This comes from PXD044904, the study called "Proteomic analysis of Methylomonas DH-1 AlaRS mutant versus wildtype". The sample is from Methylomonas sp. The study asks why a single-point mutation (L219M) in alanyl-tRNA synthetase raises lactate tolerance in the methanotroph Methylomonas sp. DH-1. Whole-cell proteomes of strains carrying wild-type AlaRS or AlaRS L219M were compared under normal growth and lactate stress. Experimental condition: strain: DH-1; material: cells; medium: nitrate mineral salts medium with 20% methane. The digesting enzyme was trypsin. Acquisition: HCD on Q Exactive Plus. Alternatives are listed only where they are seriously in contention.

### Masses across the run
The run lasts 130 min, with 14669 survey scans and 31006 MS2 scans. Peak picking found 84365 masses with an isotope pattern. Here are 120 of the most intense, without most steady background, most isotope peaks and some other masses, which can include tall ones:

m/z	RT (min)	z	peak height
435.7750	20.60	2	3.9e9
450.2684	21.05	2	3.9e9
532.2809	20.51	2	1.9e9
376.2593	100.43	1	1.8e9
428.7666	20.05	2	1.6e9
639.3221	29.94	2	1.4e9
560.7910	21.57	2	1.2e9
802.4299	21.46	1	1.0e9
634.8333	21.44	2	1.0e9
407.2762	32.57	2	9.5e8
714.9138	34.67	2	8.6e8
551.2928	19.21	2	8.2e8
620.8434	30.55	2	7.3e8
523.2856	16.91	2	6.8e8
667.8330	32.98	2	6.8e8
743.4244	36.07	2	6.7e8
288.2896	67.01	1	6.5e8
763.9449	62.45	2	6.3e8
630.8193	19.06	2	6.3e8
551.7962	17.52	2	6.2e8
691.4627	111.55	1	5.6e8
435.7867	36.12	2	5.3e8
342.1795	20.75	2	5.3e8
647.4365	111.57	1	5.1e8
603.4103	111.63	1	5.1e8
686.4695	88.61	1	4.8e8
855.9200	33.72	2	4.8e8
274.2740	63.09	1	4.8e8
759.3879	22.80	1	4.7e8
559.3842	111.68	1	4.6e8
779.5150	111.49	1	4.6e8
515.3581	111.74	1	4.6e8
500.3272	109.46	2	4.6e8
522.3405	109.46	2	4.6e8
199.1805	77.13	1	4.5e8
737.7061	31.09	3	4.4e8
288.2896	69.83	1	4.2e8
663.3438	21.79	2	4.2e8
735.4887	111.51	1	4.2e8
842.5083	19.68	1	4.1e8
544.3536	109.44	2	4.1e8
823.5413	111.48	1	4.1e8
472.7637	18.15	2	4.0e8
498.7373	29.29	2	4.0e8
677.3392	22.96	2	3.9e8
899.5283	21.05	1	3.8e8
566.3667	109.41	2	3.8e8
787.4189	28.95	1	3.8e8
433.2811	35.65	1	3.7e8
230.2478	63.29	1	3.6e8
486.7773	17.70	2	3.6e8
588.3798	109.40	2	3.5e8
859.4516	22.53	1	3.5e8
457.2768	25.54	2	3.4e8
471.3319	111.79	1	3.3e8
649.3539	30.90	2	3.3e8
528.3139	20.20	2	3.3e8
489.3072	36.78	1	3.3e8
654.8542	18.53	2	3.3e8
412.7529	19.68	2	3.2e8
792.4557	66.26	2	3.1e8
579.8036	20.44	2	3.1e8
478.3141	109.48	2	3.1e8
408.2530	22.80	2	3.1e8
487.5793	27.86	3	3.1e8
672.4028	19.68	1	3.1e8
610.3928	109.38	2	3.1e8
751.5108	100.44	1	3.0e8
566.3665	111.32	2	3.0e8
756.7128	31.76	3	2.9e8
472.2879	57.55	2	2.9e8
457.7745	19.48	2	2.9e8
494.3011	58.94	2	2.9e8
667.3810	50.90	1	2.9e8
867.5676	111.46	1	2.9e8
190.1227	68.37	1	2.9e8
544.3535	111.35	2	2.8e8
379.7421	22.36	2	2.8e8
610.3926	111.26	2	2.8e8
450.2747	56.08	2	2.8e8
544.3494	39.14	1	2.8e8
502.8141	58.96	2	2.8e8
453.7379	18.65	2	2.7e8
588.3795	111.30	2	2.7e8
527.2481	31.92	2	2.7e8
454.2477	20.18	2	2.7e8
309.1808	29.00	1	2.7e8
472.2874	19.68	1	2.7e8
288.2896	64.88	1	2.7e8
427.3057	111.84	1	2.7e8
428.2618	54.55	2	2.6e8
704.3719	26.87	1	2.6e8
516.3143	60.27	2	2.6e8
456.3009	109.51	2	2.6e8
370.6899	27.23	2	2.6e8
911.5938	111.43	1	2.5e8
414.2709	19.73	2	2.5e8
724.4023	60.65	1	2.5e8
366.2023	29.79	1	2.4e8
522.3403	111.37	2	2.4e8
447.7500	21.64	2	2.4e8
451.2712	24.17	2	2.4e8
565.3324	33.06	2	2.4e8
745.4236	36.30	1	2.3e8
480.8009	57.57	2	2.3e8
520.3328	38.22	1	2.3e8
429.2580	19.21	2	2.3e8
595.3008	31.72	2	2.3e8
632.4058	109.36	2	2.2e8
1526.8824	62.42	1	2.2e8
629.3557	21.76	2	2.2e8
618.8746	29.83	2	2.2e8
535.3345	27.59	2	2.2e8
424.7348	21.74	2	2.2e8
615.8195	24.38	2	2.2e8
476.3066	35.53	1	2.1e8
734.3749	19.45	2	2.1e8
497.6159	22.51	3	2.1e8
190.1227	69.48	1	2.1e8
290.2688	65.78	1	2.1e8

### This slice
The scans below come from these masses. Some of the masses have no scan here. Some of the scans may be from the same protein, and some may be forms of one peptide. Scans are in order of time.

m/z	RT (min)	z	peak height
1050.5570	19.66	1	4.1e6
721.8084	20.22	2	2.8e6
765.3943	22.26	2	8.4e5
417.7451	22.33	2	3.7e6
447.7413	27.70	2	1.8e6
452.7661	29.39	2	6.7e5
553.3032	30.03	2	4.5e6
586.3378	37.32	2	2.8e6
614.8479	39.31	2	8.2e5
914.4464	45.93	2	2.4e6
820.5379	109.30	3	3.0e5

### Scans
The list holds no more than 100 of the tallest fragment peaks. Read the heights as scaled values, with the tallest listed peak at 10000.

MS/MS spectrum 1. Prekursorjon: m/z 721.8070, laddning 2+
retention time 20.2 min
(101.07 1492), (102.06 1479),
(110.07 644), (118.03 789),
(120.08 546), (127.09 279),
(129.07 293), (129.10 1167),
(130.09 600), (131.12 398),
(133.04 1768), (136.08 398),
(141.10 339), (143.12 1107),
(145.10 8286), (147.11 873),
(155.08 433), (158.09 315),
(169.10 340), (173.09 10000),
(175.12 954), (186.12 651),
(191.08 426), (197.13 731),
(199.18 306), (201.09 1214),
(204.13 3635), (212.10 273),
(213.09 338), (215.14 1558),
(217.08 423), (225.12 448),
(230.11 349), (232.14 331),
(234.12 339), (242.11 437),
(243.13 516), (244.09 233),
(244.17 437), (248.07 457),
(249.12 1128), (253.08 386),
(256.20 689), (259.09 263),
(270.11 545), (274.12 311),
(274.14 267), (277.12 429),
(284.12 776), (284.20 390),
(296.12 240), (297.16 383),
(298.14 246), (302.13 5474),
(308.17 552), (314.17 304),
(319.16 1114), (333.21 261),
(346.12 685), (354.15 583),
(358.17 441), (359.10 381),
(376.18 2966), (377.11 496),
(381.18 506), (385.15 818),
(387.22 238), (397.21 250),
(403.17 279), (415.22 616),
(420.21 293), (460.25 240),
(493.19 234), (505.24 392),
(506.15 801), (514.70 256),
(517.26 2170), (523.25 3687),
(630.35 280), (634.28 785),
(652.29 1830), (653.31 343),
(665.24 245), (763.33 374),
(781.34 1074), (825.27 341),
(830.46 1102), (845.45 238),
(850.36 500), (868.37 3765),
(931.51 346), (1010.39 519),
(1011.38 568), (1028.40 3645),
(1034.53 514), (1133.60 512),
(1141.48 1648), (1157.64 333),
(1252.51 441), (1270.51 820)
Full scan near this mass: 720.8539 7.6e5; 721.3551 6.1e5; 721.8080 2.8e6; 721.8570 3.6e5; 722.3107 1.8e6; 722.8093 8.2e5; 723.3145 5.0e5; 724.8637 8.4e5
Peak annotations:
102.06 → Imm-E
120.08 → Imm-F
129.10 → y1-H2O
130.09 → y1-NH3
133.04 → Imm-C(cam)
145.10 → a2
147.11 → y1
155.08 → b2-H2O
173.09 → b2
186.12 → y2-H2O
201.09 → internal AE
204.13 → y2
215.14 → internal EL-CO
217.08 → internal SE
225.12 → internal EL-H2O
243.13 → internal EL
248.07 → internal C[+57.0215]S
249.12 → internal EF-CO
274.12 → internal LC[+57.0215]
274.14 → a3
277.12 → internal EF
284.12 → b3-H2O
302.13 → b3
314.17 → internal AEL
319.16 → y3
346.12 → internal SEE
358.17 → y4-H2O
359.10 → internal C[+57.0215]SE-H2O
376.18 → y4
377.11 → internal C[+57.0215]SE
385.15 → internal ELC[+57.0215]-H2O
387.22 → a4
397.21 → b4-H2O
403.17 → internal ELC[+57.0215]
415.22 → b4
493.19 → internal SEEF
505.24 → y5-H2O
506.15 → internal C[+57.0215]SEE
514.70 → y9(2+)
523.25 → y5
634.28 → y6-H2O
652.29 → y6
763.33 → y7-H2O
781.34 → y7
850.36 → y8-H2O
868.37 → y8
1010.39 → y9-H2O
1011.38 → y9-NH3
1028.40 → y9
1141.48 → y10
1252.51 → y11-H2O
Peptide call: TAELC[+57.0215]SEEFGDGK, high
Protein: Methylenetetrahydromethanopterin dehydrogenase (A1332_00735, A0A177MQT0, Methylomonas methanica)

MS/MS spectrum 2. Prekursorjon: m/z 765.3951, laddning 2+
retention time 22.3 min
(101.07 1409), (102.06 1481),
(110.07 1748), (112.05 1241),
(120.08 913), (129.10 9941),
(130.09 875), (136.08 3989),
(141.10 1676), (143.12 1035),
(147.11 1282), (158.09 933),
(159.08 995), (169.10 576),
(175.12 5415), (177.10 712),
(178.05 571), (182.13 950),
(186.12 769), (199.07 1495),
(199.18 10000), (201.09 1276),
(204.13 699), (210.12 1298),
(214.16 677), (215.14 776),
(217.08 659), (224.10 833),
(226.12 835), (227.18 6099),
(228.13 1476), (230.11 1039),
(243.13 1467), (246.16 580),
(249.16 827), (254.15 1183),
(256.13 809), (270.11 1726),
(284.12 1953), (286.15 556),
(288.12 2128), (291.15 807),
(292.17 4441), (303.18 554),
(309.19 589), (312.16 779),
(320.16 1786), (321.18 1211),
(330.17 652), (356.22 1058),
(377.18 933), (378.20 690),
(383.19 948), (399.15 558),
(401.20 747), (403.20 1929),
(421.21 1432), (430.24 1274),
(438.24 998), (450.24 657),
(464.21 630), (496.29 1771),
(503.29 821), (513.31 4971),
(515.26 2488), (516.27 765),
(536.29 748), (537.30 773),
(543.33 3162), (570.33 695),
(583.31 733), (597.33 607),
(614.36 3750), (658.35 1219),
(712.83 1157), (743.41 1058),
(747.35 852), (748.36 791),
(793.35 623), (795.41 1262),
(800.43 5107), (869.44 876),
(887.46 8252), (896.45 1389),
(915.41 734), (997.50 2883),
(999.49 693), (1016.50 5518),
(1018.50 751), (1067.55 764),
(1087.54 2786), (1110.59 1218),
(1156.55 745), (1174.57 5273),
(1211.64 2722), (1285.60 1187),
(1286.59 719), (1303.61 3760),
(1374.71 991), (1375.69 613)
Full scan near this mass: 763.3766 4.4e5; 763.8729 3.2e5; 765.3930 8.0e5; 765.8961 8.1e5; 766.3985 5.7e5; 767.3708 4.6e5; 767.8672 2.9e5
Peak annotations:
101.07 → Imm-Q
102.06 → Imm-E
158.09 → y1-NH3
159.08 → internal SA
175.12 → y1
199.07 → internal ES-H2O
199.18 → a2
201.09 → internal AE
215.14 → internal LE-CO
217.08 → internal ES
227.18 → b2
243.13 → internal LE
270.11 → internal ESA-H2O
288.12 → internal ESA
303.18 → y2
312.16 → internal LES-H2O
330.17 → internal LES
356.22 → b3
401.20 → internal LESA
513.31 → y4
614.36 → y5
743.41 → y6
800.43 → y7
869.44 → y8-H2O
887.46 → y8
1016.50 → y9
1087.54 → y10
1174.57 → y11
1285.60 → y12-H2O
1286.59 → y12-NH3
1303.61 → y12
Peptide call: LLESAESGETPLQR, high
Protein: HAD family hydrolase (A1353_08030, A0A177MMD4, Methylomonas methanica)

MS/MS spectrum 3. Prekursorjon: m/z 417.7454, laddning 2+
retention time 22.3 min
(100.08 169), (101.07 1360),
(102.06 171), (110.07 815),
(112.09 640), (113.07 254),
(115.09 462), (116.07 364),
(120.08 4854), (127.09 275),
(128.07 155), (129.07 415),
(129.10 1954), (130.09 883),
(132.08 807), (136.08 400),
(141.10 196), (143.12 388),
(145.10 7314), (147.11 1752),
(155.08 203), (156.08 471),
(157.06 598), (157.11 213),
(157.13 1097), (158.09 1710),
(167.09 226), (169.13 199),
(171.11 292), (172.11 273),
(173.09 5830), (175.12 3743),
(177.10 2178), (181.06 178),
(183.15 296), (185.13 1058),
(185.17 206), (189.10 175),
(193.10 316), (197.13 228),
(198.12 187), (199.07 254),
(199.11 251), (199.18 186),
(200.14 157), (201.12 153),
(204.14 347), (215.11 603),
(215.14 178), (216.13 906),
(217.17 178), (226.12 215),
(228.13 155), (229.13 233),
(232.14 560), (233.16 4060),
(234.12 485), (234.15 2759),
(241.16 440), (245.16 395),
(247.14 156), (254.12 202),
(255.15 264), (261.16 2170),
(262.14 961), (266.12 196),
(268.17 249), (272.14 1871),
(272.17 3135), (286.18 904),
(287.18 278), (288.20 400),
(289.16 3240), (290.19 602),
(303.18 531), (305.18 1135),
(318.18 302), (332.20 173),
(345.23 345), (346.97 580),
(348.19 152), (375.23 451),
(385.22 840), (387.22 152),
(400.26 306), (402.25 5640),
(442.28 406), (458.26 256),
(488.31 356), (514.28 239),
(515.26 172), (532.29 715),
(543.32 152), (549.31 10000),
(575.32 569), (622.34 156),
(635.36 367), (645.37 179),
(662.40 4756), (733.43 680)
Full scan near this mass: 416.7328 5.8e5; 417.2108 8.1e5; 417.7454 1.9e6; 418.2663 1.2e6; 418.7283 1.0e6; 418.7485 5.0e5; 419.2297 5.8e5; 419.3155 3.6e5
Peak annotations:
112.09 → Imm-R-NH3
120.08 → Imm-F
143.12 → internal IG-CO
145.10 → a2
155.08 → b2-H2O
157.11 → y1-H2O
157.13 → internal AI-CO
158.09 → y1-NH3
171.11 → internal IG
173.09 → b2
175.12 → y1
185.13 → internal AI
215.11 → y2-NH3
228.13 → internal IGG
232.14 → y2
233.16 → internal IF-CO
261.16 → internal IF
268.17 → b3-H2O
272.14 → y3-NH3
286.18 → b3
289.16 → y3
318.18 → internal FIG
332.20 → internal AIF
385.22 → y4-NH3
402.25 → y4
532.29 → y5-NH3
549.31 → y5
645.37 → y6-NH3
662.40 → y6
733.43 → y7
Peptide call: TAIFIGGR, fairly high; alternatively TALFIGGR, very low
Protein: Methylenetetrahydromethanopterin dehydrogenase (A1332_00735, A0A177MQT0, Methylomonas methanica)

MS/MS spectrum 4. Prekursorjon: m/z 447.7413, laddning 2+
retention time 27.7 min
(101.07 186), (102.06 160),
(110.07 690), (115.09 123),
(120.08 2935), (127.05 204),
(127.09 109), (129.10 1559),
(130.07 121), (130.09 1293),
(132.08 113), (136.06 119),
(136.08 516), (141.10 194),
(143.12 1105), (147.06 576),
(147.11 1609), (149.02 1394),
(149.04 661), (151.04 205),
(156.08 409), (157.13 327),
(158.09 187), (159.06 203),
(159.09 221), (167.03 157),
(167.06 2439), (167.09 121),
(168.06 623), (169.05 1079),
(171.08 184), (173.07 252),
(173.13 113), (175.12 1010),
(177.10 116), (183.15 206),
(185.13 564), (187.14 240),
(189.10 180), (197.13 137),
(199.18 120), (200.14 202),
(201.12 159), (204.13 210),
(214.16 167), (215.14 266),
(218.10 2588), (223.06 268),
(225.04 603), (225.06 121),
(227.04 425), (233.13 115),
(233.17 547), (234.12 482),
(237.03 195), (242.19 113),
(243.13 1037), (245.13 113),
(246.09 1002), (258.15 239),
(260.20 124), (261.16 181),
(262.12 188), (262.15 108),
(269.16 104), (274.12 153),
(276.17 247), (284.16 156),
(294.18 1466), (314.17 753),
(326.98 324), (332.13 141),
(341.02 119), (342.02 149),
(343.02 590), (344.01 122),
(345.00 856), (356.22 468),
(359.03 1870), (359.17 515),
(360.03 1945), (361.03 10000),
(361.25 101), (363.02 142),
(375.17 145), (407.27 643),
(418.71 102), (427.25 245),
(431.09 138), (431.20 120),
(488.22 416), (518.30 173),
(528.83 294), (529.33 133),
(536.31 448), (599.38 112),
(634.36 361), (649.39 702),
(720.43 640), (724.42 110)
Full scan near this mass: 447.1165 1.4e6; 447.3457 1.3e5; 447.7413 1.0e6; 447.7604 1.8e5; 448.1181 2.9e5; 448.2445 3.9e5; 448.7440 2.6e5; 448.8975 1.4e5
Peak annotations:
102.06 → Imm-E
120.08 → Imm-F
129.10 → y1-H2O
130.09 → y1-NH3
147.11 → y1
218.10 → a2
246.09 → b2
276.17 → y2-H2O
294.18 → y2
356.22 → internal LEI
359.17 → b3
407.27 → y3
488.22 → b4
518.30 → y4-H2O
536.31 → y4
649.39 → y5
Peptide call: MNLEIFK, medium
Protein: Sugar O-methyltransferase (A1355_11590, A0A177NAJ9, Methylomonas koyamae), if the peptide is right

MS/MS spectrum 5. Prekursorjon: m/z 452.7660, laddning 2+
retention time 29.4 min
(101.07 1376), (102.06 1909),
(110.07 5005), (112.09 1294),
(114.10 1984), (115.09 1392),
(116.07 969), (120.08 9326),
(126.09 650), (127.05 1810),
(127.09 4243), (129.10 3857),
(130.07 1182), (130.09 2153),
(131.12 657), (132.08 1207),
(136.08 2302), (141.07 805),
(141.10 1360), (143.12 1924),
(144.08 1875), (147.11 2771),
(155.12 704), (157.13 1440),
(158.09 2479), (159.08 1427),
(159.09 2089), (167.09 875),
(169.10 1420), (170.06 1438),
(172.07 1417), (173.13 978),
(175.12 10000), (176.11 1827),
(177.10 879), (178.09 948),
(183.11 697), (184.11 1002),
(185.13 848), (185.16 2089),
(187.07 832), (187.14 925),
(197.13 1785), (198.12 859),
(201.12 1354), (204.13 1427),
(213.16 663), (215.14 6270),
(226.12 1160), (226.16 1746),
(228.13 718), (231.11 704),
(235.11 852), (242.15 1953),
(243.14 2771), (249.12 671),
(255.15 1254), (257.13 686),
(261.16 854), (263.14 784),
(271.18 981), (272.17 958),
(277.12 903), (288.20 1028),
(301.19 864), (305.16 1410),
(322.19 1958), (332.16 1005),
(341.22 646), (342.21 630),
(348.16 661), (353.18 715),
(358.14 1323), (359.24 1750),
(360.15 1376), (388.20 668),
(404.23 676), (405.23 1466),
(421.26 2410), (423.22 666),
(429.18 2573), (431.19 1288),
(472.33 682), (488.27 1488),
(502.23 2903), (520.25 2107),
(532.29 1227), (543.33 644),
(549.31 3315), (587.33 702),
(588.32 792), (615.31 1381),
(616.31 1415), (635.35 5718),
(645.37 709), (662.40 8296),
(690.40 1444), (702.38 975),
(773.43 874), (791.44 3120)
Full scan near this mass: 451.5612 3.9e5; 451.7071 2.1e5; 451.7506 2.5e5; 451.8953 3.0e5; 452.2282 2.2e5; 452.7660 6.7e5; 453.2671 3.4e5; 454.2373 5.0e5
Peak annotations:
101.07 → Imm-Q
102.06 → Imm-E
112.09 → Imm-R-NH3
120.08 → Imm-F
158.09 → y1-NH3
175.12 → y1
215.14 → a2
243.14 → b2
305.16 → y2-NH3
322.19 → y2
341.22 → internal LQV
404.23 → y3-NH3
421.26 → y3
532.29 → y4-NH3
549.31 → y4
645.37 → y5-NH3
662.40 → y5
773.43 → y6-H2O
791.44 → y6
Peptide call: LELQVFR, high
Protein: Uncharacterized protein (A1356_13295, A0A291IP82, Methylomonas koyamae)

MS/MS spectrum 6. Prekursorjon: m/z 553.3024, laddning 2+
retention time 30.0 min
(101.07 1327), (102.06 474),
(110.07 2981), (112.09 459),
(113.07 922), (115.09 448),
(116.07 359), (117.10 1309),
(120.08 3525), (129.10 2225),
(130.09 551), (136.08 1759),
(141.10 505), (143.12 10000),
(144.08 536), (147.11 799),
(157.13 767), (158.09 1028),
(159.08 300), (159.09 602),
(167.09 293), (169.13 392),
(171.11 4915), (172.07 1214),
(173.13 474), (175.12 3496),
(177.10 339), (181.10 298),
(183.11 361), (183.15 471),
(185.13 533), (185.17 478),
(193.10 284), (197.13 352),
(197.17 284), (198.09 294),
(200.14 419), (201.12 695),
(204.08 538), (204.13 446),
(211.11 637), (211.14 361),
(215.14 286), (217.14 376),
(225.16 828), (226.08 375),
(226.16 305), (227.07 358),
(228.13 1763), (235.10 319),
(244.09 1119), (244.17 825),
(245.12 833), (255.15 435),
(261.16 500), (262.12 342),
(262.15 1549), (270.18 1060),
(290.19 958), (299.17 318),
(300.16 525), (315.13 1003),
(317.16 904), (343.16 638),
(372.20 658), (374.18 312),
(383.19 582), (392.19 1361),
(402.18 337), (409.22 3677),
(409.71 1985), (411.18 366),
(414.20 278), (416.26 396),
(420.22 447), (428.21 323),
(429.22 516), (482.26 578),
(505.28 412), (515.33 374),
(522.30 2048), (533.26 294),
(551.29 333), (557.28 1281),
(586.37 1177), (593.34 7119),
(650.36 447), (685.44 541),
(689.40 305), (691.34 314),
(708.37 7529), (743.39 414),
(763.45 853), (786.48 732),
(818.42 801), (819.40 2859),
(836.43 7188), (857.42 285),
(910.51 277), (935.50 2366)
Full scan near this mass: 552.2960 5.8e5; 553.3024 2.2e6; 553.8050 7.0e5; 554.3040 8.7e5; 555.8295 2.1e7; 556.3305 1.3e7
Peak annotations:
101.07 → Imm-Q
112.09 → Imm-R-NH3
120.08 → Imm-F
143.12 → a2
157.13 → internal AI-CO
158.09 → y1-NH3
171.11 → b2
175.12 → y1
185.13 → internal AI
200.14 → internal VQ-CO
228.13 → internal VQ
244.09 → internal QD
245.12 → y2-NH3
262.15 → y2
270.18 → b3
300.16 → internal DAI
315.13 → internal QDA
343.16 → internal VQD
392.19 → y3-NH3
409.22 → y3
409.71 → y7-H2O(2+)
414.20 → internal VQDA
428.21 → internal QDAI
505.28 → y4-NH3
522.30 → y4
593.34 → y5
691.34 → y6-NH3
708.37 → y6
818.42 → y7-H2O
819.40 → y7-NH3
836.43 → y7
935.50 → y8
Peptide call: GLVQDAIFSR, high
Protein: Methylenetetrahydromethanopterin dehydrogenase (A1332_00735, A0A177MQT0, Methylomonas methanica)

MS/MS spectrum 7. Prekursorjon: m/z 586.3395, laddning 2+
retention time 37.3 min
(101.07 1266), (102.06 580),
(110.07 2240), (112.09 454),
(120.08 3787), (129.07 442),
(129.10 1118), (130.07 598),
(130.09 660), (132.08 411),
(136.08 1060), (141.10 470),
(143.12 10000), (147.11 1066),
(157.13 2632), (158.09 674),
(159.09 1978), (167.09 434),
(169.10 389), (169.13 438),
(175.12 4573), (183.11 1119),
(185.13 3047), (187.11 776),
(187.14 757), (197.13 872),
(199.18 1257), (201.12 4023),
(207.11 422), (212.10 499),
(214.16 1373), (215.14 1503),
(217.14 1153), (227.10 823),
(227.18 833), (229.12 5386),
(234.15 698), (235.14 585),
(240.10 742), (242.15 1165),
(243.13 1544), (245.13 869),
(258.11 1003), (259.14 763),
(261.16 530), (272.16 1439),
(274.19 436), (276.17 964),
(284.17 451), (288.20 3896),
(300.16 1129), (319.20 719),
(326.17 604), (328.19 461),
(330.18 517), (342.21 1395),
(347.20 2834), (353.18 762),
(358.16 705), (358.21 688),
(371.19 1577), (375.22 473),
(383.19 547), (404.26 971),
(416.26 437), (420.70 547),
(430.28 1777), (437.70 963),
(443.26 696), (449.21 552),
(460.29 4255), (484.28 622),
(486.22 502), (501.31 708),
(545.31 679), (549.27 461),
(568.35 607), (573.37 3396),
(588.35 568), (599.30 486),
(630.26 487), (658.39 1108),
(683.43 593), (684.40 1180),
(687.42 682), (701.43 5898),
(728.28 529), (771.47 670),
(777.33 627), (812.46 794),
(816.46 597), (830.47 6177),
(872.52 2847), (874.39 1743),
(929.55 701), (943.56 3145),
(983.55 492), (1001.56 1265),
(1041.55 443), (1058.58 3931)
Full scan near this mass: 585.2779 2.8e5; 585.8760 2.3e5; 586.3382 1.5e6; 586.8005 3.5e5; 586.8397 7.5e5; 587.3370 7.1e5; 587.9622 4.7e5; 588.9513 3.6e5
Peak annotations:
101.07 → Imm-Q
102.06 → Imm-E
112.09 → Imm-R-NH3
158.09 → y1-NH3
175.12 → y1
201.12 → a2
229.12 → b2
259.14 → y2-NH3
276.17 → y2
330.18 → y3-NH3
342.21 → b3
347.20 → y3
353.18 → internal IEQ-H2O
371.19 → internal IEQ
443.26 → y4-NH3
460.29 → y4
484.28 → internal IEQI
486.22 → internal DIEQ
573.37 → y5
599.30 → b5
683.43 → y6-H2O
684.40 → y6-NH3
701.43 → y6
812.46 → y7-H2O
830.47 → y7
943.56 → y8
1041.55 → y9-NH3
1058.58 → y9
Peptide call: IDIEQIIATR, high
Protein: asparagine synthase (glutamine-hydrolyzing) (A1507_14535, A0A177ND29, Methylomonas koyamae)

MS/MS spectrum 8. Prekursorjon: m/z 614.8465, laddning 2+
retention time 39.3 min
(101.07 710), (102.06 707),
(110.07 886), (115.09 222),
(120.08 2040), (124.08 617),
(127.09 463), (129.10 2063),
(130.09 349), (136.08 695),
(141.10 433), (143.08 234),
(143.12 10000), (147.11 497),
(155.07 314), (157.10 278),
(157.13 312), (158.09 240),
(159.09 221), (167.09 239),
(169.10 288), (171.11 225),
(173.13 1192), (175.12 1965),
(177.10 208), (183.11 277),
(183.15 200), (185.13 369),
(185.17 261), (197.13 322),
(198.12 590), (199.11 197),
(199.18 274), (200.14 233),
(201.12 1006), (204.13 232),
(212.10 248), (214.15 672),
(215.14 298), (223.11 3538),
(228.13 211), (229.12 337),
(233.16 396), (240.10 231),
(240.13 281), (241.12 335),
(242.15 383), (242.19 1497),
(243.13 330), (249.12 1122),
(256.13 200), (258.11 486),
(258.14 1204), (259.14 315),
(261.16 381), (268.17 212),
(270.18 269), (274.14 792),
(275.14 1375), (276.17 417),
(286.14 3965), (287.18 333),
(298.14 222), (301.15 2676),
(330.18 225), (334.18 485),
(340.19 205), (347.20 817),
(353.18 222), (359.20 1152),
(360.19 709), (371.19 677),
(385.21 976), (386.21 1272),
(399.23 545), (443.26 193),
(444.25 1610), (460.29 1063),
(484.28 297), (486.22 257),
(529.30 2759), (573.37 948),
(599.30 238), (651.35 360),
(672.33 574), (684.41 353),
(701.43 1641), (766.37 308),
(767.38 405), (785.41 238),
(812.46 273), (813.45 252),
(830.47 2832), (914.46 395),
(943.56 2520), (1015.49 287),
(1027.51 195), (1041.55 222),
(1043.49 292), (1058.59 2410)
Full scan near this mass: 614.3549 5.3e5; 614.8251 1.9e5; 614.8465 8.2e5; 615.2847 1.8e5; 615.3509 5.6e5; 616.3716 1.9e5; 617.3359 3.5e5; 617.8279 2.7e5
Against scan 7, this peptide measures about 57.01 Da heavier. The peaks in common include scan 7's y2, y3, y4, y5, y6, y7, y8 and y9. Moved by the same mass: that scan's b2 to 286.14, b3 to 399.23.
Peak annotations:
101.07 → Imm-Q
102.06 → Imm-E
143.12 → a1
157.13 → internal IA-CO
158.09 → y1-NH3
171.11 → b1
175.12 → y1
185.13 → internal IA
201.12 → internal DI-CO
214.15 → internal QI-CO
215.14 → internal IE-CO
229.12 → internal DI
240.10 → internal EQ-H2O
242.15 → internal QI
243.13 → internal IE
258.11 → internal EQ
258.14 → a2
259.14 → y2-NH3
276.17 → y2
286.14 → b2
330.18 → y3-NH3
347.20 → y3
353.18 → internal IEQ-H2O
371.19 → internal IEQ
399.23 → b3
443.26 → y4-NH3
460.29 → y4
484.28 → internal IEQI
486.22 → internal DIEQ
573.37 → y5
684.41 → y6-NH3
701.43 → y6
812.46 → y7-H2O
813.45 → y7-NH3
830.47 → y7
943.56 → y8
1041.55 → y9-NH3
1058.59 → y9
Peptide call: [+57.0215]-IDIEQIIATR, fairly high
Protein: asparagine synthase (glutamine-hydrolyzing) (A1507_14535, A0A177ND29, Methylomonas koyamae)

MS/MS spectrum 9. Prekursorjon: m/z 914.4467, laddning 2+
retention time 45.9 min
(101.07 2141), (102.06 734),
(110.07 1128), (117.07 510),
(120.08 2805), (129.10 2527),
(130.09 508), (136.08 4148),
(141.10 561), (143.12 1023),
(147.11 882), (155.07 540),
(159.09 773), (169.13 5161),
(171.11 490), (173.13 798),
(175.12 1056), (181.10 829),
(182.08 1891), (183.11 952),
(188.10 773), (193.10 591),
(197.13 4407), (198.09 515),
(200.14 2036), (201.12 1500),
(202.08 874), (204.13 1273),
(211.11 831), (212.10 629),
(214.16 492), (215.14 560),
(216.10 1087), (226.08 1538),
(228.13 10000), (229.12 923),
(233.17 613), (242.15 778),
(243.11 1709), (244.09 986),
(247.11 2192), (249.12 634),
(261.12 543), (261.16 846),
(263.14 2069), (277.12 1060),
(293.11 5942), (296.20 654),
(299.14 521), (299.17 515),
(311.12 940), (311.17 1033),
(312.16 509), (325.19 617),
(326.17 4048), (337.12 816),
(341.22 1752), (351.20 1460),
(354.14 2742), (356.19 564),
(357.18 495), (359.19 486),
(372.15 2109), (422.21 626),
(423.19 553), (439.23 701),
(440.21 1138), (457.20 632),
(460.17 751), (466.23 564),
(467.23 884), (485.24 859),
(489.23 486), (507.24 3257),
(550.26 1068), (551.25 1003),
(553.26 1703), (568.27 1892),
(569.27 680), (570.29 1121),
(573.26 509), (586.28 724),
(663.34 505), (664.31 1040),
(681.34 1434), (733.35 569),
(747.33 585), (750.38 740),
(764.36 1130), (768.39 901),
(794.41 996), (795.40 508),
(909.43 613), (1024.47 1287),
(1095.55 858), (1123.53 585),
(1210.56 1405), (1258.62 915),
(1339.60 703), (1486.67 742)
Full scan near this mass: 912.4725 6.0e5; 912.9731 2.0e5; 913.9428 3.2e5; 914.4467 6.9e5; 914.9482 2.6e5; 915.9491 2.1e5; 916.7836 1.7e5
Peak annotations:
101.07 → Imm-Q
102.06 → Imm-E
120.08 → Imm-F
129.10 → y1-H2O
130.09 → y1-NH3
147.11 → y1
200.14 → a2
204.13 → y2
211.11 → b2-NH3
228.13 → b2
341.22 → b3
351.20 → y3
357.18 → internal DIQ
466.23 → y4
553.26 → y5
794.41 → y7
909.43 → y8
1123.53 → y10
1210.56 → y11
1339.60 → y12
1486.67 → y13
Peptide call: INIFESVDDIQSDFGK as its M+1 isotope, high
Protein: asparagine synthase (glutamine-hydrolyzing) (A1507_14535, A0A177ND29, Methylomonas koyamae)

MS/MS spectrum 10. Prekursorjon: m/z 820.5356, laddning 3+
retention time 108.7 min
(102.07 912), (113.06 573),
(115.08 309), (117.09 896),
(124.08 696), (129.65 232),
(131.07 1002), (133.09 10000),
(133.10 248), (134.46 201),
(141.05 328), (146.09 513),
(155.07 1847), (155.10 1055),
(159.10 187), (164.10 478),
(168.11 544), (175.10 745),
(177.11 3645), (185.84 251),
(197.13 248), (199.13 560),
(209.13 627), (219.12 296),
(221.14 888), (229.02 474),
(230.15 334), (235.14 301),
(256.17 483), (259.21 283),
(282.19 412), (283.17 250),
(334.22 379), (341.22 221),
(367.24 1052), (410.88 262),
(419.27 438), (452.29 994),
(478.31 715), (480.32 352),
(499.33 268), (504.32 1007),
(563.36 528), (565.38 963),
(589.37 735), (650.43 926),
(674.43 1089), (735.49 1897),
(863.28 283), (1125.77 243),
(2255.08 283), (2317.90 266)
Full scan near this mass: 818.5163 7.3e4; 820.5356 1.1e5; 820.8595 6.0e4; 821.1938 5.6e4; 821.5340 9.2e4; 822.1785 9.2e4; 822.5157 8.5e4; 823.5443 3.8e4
Peak annotations: nothing assigned
Peptide call: no reliable match

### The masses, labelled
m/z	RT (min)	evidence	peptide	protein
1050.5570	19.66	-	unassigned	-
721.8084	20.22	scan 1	TAELC[+57.0215]SEEFGDGK	Methylenetetrahydromethanopterin dehydrogenase (A0A177MQT0)
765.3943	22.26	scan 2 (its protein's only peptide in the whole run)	LLESAESGETPLQR	HAD family hydrolase (A0A177MMD4) (rests on one peptide)
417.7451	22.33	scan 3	TAIFIGGR	Methylenetetrahydromethanopterin dehydrogenase (A0A177MQT0)
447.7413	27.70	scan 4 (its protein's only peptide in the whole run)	MNLEIFK (uncertain)	Sugar O-methyltransferase (A0A177NAJ9), if the peptide is right (rests on one peptide)
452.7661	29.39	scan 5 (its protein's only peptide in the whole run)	LELQVFR	Uncharacterized protein (A0A291IP82) (rests on one peptide)
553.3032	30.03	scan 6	GLVQDAIFSR	Methylenetetrahydromethanopterin dehydrogenase (A0A177MQT0)
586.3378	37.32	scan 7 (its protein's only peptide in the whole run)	IDIEQIIATR	asparagine synthase (glutamine-hydrolyzing) (A0A177ND29) (rests on one peptide)
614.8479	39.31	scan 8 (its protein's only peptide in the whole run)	[+57.0215]-IDIEQIIATR	asparagine synthase (glutamine-hydrolyzing) (A0A177ND29) (rests on one peptide)
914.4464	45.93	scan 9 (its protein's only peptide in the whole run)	INIFESVDDIQSDFGK as its M+1 isotope	asparagine synthase (glutamine-hydrolyzing) (A0A177ND29) (rests on one peptide)
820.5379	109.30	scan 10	unassigned	-

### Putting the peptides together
- Scans 1, 3 and 6: 3 peptides of Methylenetetrahydromethanopterin dehydrogenase (A1332_00735, A0A177MQT0, Methylomonas methanica). These scans cover residues 45-54, 62-69 and 165-177 of its 302 residues.
- Scans 7, 8 and 9: 2 peptides of asparagine synthase (glutamine-hydrolyzing) (A1507_14535, A0A177ND29, Methylomonas koyamae). These scans cover residues 17-26 and 474-489 of its 617 residues.